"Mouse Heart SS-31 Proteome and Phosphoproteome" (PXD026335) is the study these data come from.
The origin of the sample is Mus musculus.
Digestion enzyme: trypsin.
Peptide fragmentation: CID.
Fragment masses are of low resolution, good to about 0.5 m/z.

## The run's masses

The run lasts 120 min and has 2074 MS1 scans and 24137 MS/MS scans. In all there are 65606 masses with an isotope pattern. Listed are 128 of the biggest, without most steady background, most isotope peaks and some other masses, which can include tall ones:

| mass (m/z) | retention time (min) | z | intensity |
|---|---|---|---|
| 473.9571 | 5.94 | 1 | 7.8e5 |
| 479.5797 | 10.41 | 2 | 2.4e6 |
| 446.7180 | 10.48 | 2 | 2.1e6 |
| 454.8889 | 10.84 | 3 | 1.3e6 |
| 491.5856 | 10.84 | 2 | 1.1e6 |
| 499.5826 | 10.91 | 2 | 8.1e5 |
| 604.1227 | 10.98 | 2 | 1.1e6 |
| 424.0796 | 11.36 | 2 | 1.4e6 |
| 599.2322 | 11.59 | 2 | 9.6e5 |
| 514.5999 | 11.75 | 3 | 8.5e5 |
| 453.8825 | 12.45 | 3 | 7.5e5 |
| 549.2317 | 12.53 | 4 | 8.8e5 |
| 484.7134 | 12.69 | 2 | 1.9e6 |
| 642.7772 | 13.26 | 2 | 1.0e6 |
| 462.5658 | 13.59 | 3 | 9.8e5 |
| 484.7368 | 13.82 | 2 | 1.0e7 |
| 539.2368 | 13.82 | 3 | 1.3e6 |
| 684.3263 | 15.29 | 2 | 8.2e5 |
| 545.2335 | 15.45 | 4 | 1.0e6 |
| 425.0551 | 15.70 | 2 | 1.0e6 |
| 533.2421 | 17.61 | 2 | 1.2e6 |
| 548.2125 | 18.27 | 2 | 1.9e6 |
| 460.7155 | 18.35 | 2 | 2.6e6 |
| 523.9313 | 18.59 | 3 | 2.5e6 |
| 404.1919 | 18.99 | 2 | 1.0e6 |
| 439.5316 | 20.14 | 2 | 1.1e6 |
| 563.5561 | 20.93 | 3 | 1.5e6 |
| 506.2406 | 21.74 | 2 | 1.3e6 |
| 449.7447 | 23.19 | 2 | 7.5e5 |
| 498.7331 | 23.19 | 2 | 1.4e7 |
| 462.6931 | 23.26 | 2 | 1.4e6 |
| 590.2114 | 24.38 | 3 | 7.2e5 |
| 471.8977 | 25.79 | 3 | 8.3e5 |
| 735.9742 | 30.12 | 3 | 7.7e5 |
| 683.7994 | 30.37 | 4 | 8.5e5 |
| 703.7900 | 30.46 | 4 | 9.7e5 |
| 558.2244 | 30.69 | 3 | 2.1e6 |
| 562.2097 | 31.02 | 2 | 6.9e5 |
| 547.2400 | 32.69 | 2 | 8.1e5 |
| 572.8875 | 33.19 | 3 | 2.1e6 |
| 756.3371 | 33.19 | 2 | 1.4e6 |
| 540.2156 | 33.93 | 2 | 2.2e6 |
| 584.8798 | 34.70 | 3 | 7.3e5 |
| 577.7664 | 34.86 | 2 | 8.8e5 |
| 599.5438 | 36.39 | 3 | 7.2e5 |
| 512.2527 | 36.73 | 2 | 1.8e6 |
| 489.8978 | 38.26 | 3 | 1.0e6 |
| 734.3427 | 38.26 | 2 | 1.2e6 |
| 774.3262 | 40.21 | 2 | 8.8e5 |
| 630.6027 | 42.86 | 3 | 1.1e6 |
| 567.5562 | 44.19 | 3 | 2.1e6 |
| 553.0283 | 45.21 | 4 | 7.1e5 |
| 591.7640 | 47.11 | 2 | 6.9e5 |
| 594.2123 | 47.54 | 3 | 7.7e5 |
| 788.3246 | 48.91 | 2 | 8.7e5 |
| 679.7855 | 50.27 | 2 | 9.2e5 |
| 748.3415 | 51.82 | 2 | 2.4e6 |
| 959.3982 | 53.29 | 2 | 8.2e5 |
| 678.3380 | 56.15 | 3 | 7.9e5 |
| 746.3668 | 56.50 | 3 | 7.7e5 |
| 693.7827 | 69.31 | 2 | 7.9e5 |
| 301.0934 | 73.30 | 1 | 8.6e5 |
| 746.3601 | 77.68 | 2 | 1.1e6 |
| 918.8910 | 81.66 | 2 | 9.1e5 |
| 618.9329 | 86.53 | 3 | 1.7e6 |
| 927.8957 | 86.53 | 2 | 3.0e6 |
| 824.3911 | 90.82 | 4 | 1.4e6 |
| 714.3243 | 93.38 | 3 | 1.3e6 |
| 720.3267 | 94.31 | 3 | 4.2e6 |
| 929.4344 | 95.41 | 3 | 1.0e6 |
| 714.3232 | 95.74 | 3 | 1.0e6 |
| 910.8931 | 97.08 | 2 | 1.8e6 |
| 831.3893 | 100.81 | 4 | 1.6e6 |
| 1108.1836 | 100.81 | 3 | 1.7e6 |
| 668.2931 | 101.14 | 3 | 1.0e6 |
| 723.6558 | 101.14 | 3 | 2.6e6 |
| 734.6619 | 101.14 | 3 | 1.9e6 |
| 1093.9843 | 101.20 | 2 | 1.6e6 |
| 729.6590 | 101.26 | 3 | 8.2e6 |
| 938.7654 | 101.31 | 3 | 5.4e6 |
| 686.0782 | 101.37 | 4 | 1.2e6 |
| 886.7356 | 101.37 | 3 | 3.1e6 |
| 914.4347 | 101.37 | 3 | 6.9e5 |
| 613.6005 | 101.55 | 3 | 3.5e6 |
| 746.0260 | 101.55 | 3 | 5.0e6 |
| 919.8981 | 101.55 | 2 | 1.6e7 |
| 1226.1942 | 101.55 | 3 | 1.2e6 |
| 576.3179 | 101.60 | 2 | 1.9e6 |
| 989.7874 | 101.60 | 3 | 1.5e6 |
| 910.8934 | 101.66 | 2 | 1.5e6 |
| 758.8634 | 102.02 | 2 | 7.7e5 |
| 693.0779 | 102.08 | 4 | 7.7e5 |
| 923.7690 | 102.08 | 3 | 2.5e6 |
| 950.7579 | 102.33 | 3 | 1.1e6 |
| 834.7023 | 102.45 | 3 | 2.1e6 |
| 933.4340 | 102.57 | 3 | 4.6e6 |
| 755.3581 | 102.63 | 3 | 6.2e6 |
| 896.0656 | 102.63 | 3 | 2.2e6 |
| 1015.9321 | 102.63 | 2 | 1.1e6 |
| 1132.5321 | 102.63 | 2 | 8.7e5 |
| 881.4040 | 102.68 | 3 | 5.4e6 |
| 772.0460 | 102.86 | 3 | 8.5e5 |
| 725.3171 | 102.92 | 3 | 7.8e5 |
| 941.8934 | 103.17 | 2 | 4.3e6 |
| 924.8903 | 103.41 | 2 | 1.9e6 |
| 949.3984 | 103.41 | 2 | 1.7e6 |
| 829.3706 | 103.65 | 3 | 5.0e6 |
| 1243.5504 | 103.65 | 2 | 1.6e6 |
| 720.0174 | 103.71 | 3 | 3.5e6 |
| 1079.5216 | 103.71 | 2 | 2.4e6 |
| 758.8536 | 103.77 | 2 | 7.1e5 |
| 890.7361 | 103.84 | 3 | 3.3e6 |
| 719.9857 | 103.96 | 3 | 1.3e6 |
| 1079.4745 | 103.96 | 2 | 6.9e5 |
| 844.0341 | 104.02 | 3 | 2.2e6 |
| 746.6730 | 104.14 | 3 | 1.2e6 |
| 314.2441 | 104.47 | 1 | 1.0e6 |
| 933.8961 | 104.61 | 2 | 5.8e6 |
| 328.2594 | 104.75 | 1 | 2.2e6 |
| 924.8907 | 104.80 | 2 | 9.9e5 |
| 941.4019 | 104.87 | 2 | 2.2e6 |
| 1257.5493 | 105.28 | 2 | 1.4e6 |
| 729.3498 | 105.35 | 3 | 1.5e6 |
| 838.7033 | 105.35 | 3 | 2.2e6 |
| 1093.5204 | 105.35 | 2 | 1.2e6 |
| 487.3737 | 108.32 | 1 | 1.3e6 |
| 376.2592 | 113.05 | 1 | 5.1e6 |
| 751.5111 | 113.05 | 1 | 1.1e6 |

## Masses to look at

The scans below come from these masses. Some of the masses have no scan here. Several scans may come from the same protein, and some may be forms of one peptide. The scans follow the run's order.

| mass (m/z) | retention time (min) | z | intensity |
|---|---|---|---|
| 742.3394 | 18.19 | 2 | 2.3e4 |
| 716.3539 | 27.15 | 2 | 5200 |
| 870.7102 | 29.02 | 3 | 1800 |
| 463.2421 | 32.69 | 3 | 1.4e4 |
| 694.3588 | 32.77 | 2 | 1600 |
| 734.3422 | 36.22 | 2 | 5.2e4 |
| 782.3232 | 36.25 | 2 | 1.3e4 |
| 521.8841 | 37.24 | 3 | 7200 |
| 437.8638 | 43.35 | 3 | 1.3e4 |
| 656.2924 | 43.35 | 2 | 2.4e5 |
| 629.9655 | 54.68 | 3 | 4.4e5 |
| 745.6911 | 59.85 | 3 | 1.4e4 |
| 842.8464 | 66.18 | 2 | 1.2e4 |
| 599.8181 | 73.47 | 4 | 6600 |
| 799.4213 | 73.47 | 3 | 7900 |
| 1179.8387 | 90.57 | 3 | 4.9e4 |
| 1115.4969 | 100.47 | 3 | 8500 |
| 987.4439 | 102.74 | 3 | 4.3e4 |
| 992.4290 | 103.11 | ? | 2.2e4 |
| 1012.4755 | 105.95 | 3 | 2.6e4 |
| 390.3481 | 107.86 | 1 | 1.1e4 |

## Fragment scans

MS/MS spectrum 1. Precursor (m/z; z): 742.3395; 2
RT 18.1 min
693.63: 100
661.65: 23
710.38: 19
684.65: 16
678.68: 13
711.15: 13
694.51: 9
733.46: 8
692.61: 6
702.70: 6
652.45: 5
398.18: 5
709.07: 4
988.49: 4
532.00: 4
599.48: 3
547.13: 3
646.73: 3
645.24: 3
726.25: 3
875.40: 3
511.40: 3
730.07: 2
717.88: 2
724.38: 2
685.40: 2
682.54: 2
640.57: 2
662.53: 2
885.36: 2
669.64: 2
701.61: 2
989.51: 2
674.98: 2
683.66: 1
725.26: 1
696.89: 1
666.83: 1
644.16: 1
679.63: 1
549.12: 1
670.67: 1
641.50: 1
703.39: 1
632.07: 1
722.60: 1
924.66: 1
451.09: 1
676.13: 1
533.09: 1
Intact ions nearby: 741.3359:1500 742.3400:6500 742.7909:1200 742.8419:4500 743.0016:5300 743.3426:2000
Peak annotations: 599.48 -> y5 | 875.40 -> y7 +EM[Oxidation] | 988.49 -> y8 +I | 398.18 -> b4-H3PO4 | 511.40 -> b5-H3PO4 | 710.38 -> a6 | 693.63 -> prec-H3PO4++ | 733.46 -> prec-H2O++ | 989.51 -> y8 13C
Shortlist:
1. RAS[Phospho]TIEM[Oxidation]PQQAR [tentative, 50%]
2. RAST[Phospho]IEM[Oxidation]PQQAR [tentative, 40%]

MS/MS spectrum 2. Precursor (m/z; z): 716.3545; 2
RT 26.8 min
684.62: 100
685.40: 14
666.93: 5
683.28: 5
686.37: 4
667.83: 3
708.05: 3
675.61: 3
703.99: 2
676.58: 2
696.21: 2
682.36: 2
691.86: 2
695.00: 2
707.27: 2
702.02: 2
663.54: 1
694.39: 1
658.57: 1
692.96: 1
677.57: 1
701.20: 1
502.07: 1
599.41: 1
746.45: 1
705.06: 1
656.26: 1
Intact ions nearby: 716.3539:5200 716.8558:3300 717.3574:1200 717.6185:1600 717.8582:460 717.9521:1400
Peak annotations: none made
Shortlist:
1. [Formyl]-RASTIEM[Oxidation]PQQAR [doubtful, 35%]

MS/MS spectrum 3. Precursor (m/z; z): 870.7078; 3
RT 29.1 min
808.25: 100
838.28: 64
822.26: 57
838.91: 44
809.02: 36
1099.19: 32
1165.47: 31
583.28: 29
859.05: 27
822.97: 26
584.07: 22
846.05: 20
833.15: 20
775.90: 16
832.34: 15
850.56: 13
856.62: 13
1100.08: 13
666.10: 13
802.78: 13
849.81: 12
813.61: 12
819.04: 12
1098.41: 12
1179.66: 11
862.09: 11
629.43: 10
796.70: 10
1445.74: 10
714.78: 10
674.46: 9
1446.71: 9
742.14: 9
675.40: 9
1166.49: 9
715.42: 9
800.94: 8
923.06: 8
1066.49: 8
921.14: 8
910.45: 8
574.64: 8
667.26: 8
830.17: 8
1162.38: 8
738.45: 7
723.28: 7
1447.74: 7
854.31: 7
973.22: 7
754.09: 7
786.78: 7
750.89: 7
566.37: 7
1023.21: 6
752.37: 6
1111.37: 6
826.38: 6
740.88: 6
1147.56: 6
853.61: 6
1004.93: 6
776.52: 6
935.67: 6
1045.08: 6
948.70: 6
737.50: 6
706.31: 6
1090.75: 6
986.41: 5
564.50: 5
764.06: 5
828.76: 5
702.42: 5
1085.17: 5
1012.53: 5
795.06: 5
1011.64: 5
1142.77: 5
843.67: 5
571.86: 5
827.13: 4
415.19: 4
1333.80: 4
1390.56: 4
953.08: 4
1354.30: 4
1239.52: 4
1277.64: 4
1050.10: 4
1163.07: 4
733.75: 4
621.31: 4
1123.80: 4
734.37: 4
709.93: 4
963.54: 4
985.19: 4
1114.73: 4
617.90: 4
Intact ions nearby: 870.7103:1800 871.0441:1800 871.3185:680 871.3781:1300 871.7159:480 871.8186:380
Peak annotations: 738.45 -> y6 | 910.45 -> y8 +TA | 1165.47 -> y11 +PGT | 583.28 -> y11++ | 750.89 -> y14++ +S[Phospho]PA | 1098.41 -> y20++ | 775.90 -> y21+++ +E | 808.25 -> y22+++ +P | 415.19 -> b4 | 1277.64 -> b11 | 1445.74 -> b13 +PA | 1147.56 -> y11-H2O | 737.50 -> y15-H3PO4++ | 859.05 -> y17-H3PO4++ | 1179.66 -> b11-H3PO4 | 674.46 -> b13-H3PO4++ | 838.28 -> prec-H3PO4+++ | 1166.49 -> y11 13C | 1446.71 -> b13 13C
Shortlist:
1. TSPEPQRENAS[Phospho]PAPGTTAEEAM[Oxidation]SR [confident, 98%]

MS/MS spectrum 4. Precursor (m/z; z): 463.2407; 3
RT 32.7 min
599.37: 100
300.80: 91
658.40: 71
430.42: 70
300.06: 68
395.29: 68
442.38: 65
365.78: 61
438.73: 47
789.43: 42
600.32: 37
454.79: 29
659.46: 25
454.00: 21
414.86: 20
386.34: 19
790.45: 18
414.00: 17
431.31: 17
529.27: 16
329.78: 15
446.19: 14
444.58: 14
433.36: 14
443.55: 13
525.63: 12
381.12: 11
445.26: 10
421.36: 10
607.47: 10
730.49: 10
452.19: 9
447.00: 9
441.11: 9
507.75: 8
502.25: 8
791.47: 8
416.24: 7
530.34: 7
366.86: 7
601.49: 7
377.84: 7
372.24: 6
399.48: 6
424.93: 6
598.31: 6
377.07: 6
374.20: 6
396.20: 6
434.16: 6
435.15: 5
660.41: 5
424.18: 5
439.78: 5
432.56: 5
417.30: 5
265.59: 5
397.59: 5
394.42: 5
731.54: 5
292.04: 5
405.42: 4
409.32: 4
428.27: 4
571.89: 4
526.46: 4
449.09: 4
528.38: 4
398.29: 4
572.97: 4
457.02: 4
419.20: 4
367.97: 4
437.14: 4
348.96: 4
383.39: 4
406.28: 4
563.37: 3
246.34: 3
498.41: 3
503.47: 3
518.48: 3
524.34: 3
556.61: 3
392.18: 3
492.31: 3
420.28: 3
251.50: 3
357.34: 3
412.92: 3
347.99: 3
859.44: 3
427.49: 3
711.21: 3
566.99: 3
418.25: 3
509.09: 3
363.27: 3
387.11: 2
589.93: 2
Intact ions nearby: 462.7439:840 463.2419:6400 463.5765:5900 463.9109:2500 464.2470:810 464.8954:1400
Peak annotations: 374.20 -> y3 +QAR | 502.25 -> y4 +Q | 599.37 -> y5 +P | 730.49 -> y6 +M | 365.78 -> y6++ | 859.44 -> y7 +E | 430.42 -> y7++ | 416.24 -> b4 | 529.27 -> b5 +I | 658.40 -> b6 +E | 329.78 -> b6++ | 789.43 -> b7 +M | 395.29 -> b7++ | 421.36 -> y7-H2O++ | 386.34 -> b7-H2O++ | 607.47 -> b11++ or y11-H2O++ | 530.34 -> b5 13C | 600.32 -> y5 13C | 659.46 -> b6 13C | 731.54 -> y6 13C | 790.45 -> b7 13C
Shortlist:
1. RASTIEMPQQAR [confident, 99%]

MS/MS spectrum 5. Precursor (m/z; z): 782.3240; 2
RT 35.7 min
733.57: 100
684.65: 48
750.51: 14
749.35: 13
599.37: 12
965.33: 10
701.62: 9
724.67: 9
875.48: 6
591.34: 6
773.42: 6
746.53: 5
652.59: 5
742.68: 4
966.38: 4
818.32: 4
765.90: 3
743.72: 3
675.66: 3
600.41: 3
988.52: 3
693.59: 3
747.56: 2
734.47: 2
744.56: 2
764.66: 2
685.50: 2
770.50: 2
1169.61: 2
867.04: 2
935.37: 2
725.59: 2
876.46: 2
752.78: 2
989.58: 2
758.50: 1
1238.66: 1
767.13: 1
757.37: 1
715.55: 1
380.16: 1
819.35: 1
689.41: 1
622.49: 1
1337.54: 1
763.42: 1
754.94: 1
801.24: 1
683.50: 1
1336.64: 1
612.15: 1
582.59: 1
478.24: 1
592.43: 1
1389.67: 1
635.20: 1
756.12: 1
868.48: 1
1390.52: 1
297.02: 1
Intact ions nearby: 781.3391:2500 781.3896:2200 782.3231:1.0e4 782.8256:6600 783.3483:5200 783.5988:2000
Peak annotations: 599.37 -> y5 | 746.53 -> y6 +M[Oxidation] | 875.48 -> y7 +E | 988.52 -> y8 +I | 818.32 -> b6 | 965.33 -> b7 +M[Oxidation] | 478.24 -> b4-H3PO4 | 591.34 -> b5-H3PO4 | 733.57 -> prec-H3PO4++ | 773.42 -> prec-H2O++ | 592.43 -> b5-H3PO4 13C | 600.41 -> y5 13C | 747.56 -> y6 13C | 819.35 -> b6 13C | 876.46 -> y7 13C | 966.38 -> b7 13C | 989.58 -> y8 13C
Shortlist:
1. RAS[Phospho]T[Phospho]IEM[Oxidation]PQQAR [confident, 99%]

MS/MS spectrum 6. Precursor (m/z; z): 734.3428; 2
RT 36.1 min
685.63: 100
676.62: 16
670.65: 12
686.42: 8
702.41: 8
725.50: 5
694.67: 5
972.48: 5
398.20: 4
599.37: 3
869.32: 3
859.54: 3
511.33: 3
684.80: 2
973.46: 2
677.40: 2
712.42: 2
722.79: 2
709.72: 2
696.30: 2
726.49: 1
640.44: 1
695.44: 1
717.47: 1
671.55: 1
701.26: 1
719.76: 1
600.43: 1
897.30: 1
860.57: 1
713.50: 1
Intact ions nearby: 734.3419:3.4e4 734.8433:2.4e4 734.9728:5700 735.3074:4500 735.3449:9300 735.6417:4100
Against scan 4, the neutral mass is about 79.97 Da heavier. Recurring here: scan 4's y5 and y7. Shifted by that mass: scan 4's b7 to 869.32.
Peak annotations: 599.37 -> y5 | 859.54 -> y7 +EM | 972.48 -> y8 +I | 869.32 -> b7 | 398.20 -> b4-H3PO4 | 511.33 -> b5-H3PO4 | 640.44 -> b6-H3PO4 | 685.63 -> prec-H3PO4++ | 725.50 -> prec-H2O++ | 600.43 -> y5 13C | 860.57 -> y7 13C | 973.46 -> y8 13C
Shortlist:
1. RAS[Phospho]TIEMPQQAR [tentative, 50%]
2. RAST[Phospho]IEMPQQAR [tentative, 40%]

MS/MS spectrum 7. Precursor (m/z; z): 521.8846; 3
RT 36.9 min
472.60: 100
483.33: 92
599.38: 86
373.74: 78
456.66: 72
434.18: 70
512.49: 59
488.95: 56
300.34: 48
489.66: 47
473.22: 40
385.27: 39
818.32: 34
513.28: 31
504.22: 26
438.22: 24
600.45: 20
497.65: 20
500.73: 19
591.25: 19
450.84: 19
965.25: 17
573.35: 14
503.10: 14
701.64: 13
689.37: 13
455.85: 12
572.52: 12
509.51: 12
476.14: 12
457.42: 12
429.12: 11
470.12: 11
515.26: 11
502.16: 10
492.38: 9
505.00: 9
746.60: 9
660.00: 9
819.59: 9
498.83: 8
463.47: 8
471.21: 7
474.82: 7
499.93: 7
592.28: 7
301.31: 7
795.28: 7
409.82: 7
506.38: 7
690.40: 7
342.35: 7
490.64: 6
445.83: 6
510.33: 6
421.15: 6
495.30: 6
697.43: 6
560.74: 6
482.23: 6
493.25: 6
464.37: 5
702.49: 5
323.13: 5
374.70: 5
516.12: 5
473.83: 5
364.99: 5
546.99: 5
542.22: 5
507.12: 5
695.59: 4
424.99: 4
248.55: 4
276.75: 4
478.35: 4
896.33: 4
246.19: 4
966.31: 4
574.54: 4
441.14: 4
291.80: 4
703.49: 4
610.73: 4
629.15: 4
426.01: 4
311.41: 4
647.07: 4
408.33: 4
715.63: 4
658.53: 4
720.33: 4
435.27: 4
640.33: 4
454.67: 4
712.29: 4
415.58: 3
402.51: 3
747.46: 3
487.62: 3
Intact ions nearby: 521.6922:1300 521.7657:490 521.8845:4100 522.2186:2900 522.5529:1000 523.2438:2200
The same neutral mass as scan 5, at another charge. Shared peaks include that scan's b6, b7 and y5.
Peak annotations: 246.19 -> y2 +AR | 502.16 -> y4 +QQ | 599.38 -> y5 +P | 300.34 -> y5++ | 373.74 -> y6++ +M[Oxidation] | 438.22 -> y7++ +E | 689.37 -> b5 | 818.32 -> b6 +E | 965.25 -> b7 +M[Oxidation] | 483.33 -> b7++ | 591.25 -> b5-H3PO4 | 720.33 -> b6-H3PO4 | 434.18 -> b7-H3PO4++ | 610.73 -> b10-H3PO4++ | 660.00 -> b10++ or y10-H2O++ | 488.95 -> prec-H3PO4+++ | 592.28 -> b5-H3PO4 13C | 600.45 -> y5 13C | 690.40 -> b5 13C | 966.31 -> b7 13C
Shortlist:
1. RAS[Phospho]T[Phospho]IEM[Oxidation]PQQAR [confident, 99%]

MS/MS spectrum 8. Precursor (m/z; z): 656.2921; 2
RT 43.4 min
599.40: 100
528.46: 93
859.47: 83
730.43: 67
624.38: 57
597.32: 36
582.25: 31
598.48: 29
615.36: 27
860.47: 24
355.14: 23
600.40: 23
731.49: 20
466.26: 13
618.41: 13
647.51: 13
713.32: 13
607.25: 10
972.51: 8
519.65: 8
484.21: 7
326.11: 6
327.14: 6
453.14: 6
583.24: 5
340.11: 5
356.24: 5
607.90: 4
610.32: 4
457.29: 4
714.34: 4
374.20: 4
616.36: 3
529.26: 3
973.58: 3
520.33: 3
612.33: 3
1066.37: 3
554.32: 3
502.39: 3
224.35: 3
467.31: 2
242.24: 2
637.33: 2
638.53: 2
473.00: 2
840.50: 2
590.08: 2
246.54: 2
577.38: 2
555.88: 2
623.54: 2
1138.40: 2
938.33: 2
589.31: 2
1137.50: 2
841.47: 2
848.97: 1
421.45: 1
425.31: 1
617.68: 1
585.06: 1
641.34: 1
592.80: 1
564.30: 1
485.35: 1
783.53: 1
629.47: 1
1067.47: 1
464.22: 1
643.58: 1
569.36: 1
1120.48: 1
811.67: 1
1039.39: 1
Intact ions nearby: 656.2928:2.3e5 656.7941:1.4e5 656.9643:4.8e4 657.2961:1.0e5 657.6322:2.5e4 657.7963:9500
Relative to scan 4, this peptide measures about 76.13 Da lighter. Shared peaks include that scan's y3, y4, y5, y6 and y7. Moved by the same mass: that scan's b4 to 340.11 (b3 here), b5 to 453.14 (b4 here), b6 to 582.25 (b5 here), b7 to 713.32 (b6 here).
Peak annotations: 374.20 -> y3 +QAR | 502.39 -> y4 +Q | 599.40 -> y5 +P | 730.43 -> y6 +M | 859.47 -> y7 +E | 972.51 -> y8 +I | 340.11 -> b3 +AST[Phospho] | 453.14 -> b4 +I | 582.25 -> b5 +E | 713.32 -> b6 +M | 1066.37 -> b9 +PQQ | 528.46 -> y9-H3PO4++ | 242.24 -> b3-H3PO4 | 355.14 -> b4-H3PO4 | 484.21 -> b5-H3PO4 | 615.36 -> b6-H3PO4 | 840.50 -> b8-H3PO4 | 554.32 -> a5 | 607.25 -> prec-H3PO4++ | 647.51 -> prec-H2O++ | 583.24 -> b5 13C | 600.40 -> y5 13C | 616.36 -> b6-H3PO4 13C | 714.34 -> b6 13C | 731.49 -> y6 13C | 860.47 -> y7 13C | 973.58 -> y8 13C | 1067.47 -> b9 13C
Shortlist:
1. AST[Phospho]IEMPQQAR [tentative, 50%]
2. AS[Phospho]TIEMPQQAR [tentative, 45%]

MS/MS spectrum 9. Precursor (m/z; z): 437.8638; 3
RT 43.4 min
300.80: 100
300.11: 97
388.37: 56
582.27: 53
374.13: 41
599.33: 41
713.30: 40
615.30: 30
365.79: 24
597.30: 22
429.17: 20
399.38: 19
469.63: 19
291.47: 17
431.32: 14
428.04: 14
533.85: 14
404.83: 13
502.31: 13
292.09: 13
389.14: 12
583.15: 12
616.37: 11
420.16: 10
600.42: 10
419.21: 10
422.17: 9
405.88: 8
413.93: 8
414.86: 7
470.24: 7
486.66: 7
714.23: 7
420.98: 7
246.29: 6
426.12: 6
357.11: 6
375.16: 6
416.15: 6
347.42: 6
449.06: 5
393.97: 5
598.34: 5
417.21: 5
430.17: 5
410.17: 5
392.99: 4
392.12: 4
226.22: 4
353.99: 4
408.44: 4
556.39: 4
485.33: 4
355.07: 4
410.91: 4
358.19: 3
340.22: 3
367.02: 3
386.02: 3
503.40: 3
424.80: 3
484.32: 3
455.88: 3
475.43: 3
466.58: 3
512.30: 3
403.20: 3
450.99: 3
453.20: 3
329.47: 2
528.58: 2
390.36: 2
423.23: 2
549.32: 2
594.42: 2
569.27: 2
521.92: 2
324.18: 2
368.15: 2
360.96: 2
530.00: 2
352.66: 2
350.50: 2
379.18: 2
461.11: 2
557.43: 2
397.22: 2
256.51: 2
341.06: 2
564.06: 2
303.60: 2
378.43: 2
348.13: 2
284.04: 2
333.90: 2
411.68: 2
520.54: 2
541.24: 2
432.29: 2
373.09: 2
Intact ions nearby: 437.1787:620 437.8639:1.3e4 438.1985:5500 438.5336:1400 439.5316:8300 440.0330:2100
Relative to scan 4, this peptide measures about 76.13 Da lighter. Shared peaks include scan 4's y3, y4, y5 and y6++. Shifted by that mass: scan 4's b5 to 453.20 (b4 here), b6 to 582.27 (b5 here), b7 to 713.30 (b6 here).
Peak annotations: 374.13 -> y3 +QAR | 502.31 -> y4 +Q | 599.33 -> y5 +P | 300.11 -> y5++ | 365.79 -> y6++ +M | 453.20 -> b4 | 582.27 -> b5 +E | 713.30 -> b6 +M | 469.63 -> b8++ +PQ | 533.85 -> b9++ +Q | 615.30 -> b6-H3PO4 | 375.16 -> y3 13C | 503.40 -> y4 13C | 583.15 -> b5 13C | 600.42 -> y5 13C | 616.37 -> b6-H3PO4 13C | 714.23 -> b6 13C
Shortlist:
1. AS[Phospho]TIEMPQQAR [leaning, 70%]
2. AST[Phospho]IEMPQQAR [doubtful, 30%]

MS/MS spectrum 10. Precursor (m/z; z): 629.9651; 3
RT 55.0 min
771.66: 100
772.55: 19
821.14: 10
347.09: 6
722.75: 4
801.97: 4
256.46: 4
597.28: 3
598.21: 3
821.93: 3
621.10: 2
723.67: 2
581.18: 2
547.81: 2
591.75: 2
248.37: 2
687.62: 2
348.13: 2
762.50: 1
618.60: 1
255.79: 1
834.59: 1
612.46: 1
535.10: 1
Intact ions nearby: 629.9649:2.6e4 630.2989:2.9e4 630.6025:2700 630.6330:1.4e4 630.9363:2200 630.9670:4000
Peak annotations: 771.66 -> y14++ | 821.14 -> y15++ +V | 347.09 -> b3 +SC[Carbamidomethyl]V
Shortlist:
1. SC[Carbamidomethyl]VPAPRPSAPDLS[Phospho]PTR [leaning, 75%]
2. SC[Carbamidomethyl]VPAPRPS[Phospho]APDLSPTR [doubtful, 5%]
3. SC[Carbamidomethyl]VPAPRPSAPDLSPT[Phospho]R [doubtful, 5%]

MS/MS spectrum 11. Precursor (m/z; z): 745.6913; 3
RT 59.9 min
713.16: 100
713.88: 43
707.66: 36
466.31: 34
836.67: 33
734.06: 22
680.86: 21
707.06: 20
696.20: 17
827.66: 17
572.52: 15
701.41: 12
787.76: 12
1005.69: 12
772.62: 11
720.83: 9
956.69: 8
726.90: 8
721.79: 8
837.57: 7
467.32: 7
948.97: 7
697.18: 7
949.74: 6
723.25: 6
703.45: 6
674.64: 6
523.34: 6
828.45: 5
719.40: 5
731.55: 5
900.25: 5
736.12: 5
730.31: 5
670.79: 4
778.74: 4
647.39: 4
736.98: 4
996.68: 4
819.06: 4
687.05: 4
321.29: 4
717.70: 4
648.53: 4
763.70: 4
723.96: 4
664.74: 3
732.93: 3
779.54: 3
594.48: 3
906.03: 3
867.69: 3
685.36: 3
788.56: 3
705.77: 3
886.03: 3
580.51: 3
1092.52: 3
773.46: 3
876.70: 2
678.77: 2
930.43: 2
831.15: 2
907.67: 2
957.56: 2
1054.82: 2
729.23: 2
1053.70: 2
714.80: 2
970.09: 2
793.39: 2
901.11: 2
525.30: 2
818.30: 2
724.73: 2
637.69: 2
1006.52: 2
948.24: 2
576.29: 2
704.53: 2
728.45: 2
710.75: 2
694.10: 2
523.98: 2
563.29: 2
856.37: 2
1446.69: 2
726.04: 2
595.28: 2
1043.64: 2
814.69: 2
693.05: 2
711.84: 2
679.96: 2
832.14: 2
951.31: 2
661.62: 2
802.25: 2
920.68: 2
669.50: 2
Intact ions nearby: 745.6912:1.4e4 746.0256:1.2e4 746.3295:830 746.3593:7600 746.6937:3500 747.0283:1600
Peak annotations: 466.31 -> y4 | 730.31 -> y6 +PS[Phospho] | 572.52 -> y10++ | 1446.69 -> y13 +STD | 772.62 -> y14++ +P | 948.97 -> y17++ +SVS[Phospho] | 1005.69 -> y18++ +L | 525.30 -> b5 | 1092.52 -> b10 | 719.40 -> y7-H3PO4 | 523.34 -> y10-H3PO4++ | 321.29 -> b3-H2O | 594.48 -> b6-H3PO4 | 836.67 -> b16-H3PO4++ | 713.16 -> prec-H3PO4+++ | 467.32 -> y4 13C
Shortlist:
1. KPLSVS[Phospho]PSTDGLRSPS[Phospho]PPPR [fairly confident, 85%]
2. KPLSVS[Phospho]PSTDGLRS[Phospho]PSPPPR [doubtful, 5%]

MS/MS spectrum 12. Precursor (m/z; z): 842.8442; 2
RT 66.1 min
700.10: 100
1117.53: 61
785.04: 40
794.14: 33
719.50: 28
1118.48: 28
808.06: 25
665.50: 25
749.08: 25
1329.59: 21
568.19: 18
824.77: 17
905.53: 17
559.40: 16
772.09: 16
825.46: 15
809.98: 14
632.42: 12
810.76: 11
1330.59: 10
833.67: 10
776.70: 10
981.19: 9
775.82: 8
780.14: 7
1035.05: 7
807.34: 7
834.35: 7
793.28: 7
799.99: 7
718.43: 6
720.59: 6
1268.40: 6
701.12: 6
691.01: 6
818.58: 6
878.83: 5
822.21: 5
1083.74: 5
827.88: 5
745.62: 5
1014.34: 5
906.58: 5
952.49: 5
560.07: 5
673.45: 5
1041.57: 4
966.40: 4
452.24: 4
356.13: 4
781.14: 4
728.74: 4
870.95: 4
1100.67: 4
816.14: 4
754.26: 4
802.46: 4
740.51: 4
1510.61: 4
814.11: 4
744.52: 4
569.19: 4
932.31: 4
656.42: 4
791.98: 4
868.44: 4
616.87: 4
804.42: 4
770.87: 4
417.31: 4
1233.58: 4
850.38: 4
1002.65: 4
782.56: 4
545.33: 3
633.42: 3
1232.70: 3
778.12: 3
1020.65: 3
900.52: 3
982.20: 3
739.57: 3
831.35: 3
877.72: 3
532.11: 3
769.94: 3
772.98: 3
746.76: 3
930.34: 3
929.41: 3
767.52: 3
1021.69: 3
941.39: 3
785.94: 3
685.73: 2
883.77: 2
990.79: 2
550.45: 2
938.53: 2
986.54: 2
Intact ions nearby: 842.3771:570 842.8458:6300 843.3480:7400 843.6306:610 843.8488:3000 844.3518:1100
Peak annotations: 417.31 -> y3 +LER | 545.33 -> y4 +Q | 632.42 -> y5 +S | 719.50 -> y6 +S | 905.53 -> y7 +W | 1020.65 -> y8 +D | 1117.53 -> y9 +P | 559.40 -> y9++ | 1232.70 -> y10 +D | 1329.59 -> y11 +P | 749.08 -> y12++ +S[Phospho] | 356.13 -> b3 +STS[Phospho] | 568.19 -> b5 +PD | 966.40 -> b8 +PDW | 1268.40 -> b11 +SSQ | 1510.61 -> b13 +LE | 700.10 -> y12-H3PO4++ | 868.44 -> b8-H3PO4 | 665.50 -> y11++ or b6 | 794.14 -> prec-H3PO4++ | 833.67 -> prec-H2O++ | 569.19 -> b5 13C | 633.42 -> y5 13C | 720.59 -> y6 13C | 906.58 -> y7 13C | 1118.48 -> y9 13C | 1330.59 -> y11 13C
Shortlist:
1. STS[Phospho]PDPDWSSQLER [fairly confident, 95%]

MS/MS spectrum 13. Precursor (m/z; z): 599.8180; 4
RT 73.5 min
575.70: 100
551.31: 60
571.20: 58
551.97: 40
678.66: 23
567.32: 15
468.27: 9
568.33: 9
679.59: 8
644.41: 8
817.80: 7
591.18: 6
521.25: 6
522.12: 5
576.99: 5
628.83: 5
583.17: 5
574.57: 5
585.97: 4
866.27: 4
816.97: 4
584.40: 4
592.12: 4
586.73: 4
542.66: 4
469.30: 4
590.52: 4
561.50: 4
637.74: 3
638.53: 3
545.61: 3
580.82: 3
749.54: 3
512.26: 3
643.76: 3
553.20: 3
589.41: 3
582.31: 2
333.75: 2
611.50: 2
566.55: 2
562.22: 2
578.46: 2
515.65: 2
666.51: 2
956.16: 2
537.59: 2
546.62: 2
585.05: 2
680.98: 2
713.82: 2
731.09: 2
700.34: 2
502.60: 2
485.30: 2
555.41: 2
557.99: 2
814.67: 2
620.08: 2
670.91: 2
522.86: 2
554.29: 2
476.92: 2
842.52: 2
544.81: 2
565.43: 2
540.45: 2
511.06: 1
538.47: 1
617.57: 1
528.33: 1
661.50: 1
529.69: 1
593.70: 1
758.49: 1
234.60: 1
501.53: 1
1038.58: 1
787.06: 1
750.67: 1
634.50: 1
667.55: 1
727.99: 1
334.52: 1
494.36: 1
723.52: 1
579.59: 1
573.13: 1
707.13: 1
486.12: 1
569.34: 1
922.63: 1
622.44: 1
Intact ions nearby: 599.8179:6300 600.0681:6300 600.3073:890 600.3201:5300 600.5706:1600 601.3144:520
Peak annotations: 468.27 -> y4 | 678.66 -> b12++ | 551.31 -> y5-H2O | 749.54 -> y7-H3PO4 | 575.70 -> prec-H3PO4++++ | 469.30 -> y4 13C | 750.67 -> y7-H3PO4 13C
Shortlist:
1. SSILQHERPPPLPPT[Phospho]PTPVPR [fairly confident, 90%]
2. SSILQHERPPPLPPTPT[Phospho]PVPR [doubtful, 5%]

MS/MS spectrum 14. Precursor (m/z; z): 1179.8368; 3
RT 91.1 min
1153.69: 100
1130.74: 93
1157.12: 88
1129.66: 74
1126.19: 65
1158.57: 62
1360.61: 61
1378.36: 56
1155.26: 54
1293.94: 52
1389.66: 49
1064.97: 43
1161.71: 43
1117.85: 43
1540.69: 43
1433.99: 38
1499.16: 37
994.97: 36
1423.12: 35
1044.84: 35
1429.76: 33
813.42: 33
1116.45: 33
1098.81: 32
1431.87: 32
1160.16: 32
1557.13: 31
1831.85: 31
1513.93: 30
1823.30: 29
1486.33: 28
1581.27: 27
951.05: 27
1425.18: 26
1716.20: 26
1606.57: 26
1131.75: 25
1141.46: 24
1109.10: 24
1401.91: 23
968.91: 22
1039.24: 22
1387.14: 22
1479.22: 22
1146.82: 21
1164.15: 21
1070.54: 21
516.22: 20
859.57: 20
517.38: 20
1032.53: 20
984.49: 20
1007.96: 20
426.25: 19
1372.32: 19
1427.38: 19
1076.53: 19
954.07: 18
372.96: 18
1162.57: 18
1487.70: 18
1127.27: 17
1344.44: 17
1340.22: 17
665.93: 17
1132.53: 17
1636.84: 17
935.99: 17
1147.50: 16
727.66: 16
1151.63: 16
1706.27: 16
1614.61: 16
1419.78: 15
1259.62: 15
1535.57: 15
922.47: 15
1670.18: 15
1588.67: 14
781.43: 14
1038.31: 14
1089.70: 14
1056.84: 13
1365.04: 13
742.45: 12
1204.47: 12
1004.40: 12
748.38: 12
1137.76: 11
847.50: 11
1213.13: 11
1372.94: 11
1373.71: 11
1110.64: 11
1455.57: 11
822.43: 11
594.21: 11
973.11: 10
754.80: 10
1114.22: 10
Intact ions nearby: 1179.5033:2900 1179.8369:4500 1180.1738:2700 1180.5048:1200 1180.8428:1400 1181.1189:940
Peak annotations: none made
Shortlist: unknown

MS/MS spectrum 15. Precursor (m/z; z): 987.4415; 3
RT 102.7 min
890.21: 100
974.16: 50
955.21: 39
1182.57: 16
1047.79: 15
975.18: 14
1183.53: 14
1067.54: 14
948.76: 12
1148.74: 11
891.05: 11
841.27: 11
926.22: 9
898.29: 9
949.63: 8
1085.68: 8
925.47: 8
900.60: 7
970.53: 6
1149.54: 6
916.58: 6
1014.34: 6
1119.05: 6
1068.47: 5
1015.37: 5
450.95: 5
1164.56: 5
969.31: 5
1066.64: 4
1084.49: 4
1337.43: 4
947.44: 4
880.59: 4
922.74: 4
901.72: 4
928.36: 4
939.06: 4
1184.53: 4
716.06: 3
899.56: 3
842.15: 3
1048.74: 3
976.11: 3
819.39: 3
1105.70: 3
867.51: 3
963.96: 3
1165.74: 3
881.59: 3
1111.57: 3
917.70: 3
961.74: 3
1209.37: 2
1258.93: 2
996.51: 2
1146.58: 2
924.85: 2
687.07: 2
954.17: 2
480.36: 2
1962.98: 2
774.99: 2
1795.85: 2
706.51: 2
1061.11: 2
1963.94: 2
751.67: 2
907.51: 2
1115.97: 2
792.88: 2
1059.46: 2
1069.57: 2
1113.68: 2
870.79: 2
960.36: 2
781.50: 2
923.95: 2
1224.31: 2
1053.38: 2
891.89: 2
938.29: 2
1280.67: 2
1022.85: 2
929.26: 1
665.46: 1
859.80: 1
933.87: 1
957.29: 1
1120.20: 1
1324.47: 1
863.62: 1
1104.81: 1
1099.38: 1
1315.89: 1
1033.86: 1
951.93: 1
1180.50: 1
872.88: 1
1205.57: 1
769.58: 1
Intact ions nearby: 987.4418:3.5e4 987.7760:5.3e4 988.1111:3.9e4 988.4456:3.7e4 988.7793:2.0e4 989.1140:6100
Peak annotations: 900.60 -> y8 | 450.95 -> y8++ | 1067.54 -> y9 +S[Phospho] | 890.21 -> y16++ | 974.16 -> y18++ +PA | 1047.79 -> y19++ +F | 1148.74 -> y21++ +SD | 1337.43 -> y24++ +S[Phospho]PI | 867.51 -> b8 | 1014.34 -> b9 +F | 1111.57 -> b10 +P | 1182.57 -> b11 +A | 898.29 -> b17++ | 947.44 -> b18++ +V | 996.51 -> b9-H2O | 1084.49 -> b11-H3PO4 | 1164.56 -> b11-H2O | 1962.98 -> b19-H3PO4 | 1119.05 -> b21-H2O++ | 841.27 -> y16-H3PO4++ or y15++ | 955.21 -> prec-H3PO4+++ | 901.72 -> y8 13C | 1165.74 -> b11-H2O 13C | 1183.53 -> b11 13C | 1963.94 -> b19-H3PO4 13C
Shortlist:
1. SVTS[Phospho]PISDFPAPPPYSAVS[Phospho]PPPEAFSR [leaning, 80%]
2. S[Phospho]VTSPISDFPAPPPYSAVS[Phospho]PPPEAFSR [doubtful, 10%]
3. SVT[Phospho]SPISDFPAPPPYSAVS[Phospho]PPPEAFSR [doubtful, 5%]

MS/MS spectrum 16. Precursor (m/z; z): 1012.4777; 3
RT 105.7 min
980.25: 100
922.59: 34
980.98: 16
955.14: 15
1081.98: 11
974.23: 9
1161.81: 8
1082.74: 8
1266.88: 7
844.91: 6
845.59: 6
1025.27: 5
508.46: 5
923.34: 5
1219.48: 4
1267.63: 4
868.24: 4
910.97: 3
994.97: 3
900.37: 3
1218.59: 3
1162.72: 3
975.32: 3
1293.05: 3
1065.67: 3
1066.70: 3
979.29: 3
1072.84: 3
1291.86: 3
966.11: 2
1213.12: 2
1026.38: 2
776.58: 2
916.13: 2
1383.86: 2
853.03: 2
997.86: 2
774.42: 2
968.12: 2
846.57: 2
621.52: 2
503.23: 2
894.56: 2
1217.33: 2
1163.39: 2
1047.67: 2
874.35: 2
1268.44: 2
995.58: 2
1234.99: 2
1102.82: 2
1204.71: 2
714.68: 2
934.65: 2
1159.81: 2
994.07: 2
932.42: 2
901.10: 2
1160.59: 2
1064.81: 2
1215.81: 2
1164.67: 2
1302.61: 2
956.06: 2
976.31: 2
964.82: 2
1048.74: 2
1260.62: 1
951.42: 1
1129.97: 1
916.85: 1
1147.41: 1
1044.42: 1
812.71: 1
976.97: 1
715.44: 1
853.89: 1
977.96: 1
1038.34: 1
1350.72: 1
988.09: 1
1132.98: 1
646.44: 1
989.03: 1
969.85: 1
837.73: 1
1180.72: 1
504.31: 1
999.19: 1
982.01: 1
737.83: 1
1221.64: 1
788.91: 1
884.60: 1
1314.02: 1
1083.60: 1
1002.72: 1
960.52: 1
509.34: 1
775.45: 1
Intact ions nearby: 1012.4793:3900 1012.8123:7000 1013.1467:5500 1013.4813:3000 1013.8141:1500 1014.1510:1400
Peak annotations: 508.46 -> y4 | 1291.86 -> y11 | 853.03 -> y14++ +EFH | 974.23 -> y16++ +QD | 1025.27 -> y17++ +T | 1081.98 -> y18++ +L | 1161.81 -> y19++ +C[Carbamidomethyl] | 1266.88 -> y21++ +PI | 955.14 -> y23+++ +YS[Phospho] | 994.97 -> b15++ | 922.59 -> y23-H3PO4+++ | 980.25 -> prec-H3PO4+++ | 509.34 -> y4 13C
Shortlist:
1. [Acetyl]-MYS[Phospho]PIC[Carbamidomethyl]LTQDEFHPFIEALLPHVR [fairly confident, 95%]

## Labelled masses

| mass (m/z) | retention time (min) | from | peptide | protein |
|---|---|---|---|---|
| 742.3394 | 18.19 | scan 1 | RAS[Phospho]TIEM[Oxidation]PQQAR (site uncertain) | Pln |
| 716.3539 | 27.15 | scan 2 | [Formyl]-RASTIEM[Oxidation]PQQAR (only a guess) | Pln, if the peptide is right |
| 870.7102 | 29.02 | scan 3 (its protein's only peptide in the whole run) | TSPEPQRENAS[Phospho]PAPGTTAEEAM[Oxidation]SR | Bag6 (rests on one peptide) |
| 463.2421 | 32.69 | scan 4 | RASTIEMPQQAR | Pln |
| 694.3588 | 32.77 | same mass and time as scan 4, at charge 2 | RASTIEMPQQAR | Pln |
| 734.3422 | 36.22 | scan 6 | RAS[Phospho]TIEMPQQAR (site uncertain) | Pln |
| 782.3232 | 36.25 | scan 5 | RAS[Phospho]T[Phospho]IEM[Oxidation]PQQAR | Pln |
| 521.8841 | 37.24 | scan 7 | RAS[Phospho]T[Phospho]IEM[Oxidation]PQQAR | Pln |
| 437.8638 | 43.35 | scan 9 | AS[Phospho]TIEMPQQAR (site uncertain) | Pln |
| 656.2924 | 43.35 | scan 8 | AST[Phospho]IEMPQQAR (site uncertain) | Pln |
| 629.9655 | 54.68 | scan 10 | SC[Carbamidomethyl]VPAPRPSAPDLS[Phospho]PTR (site uncertain) | Sorbs2 (or a close relative) |
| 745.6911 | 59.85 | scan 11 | KPLSVS[Phospho]PSTDGLRSPS[Phospho]PPPR (site uncertain) | Sorbs2 (or a close relative) |
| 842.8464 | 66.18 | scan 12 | STS[Phospho]PDPDWSSQLER | Synpo2 |
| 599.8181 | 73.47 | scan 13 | SSILQHERPPPLPPT[Phospho]PTPVPR (site uncertain) | Sorbs2 (or a close relative) |
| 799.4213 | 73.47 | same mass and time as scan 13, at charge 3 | SSILQHERPPPLPPT[Phospho]PTPVPR (site uncertain) | Sorbs2 (or a close relative) |
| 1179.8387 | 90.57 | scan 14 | unassigned | - |
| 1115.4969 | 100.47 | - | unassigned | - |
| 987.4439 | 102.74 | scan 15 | SVTS[Phospho]PISDFPAPPPYSAVS[Phospho]PPPEAFSR (site uncertain) | Synpo2 |
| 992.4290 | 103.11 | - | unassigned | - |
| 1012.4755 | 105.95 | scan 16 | [Acetyl]-MYS[Phospho]PIC[Carbamidomethyl]LTQDEFHPFIEALLPHVR | Nfib (or a close relative) |
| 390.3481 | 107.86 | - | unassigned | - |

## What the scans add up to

- Scans 1, 4, 5, 6, 7, 8 and 9: 2 peptides of Phospholamban (Pln, P61014). These scans cover residues 14-25 of its 52 residues. Scan 2 may belong here too.
- Scans 10, 11 and 13: 3 peptides of Isoform 2 of Sorbin and SH3 domain-containing protein 2 (Sorbs2, Q3UTJ2-2). These scans cover residues 315-335 and 340-376 of its 1295 residues. Each could also come from a close relative.
- Scans 12 and 15: 2 peptides of Synaptopodin-2 (Synpo2, Q91YE8). These scans cover residues 218-231 and 600-626 of its 1087 residues.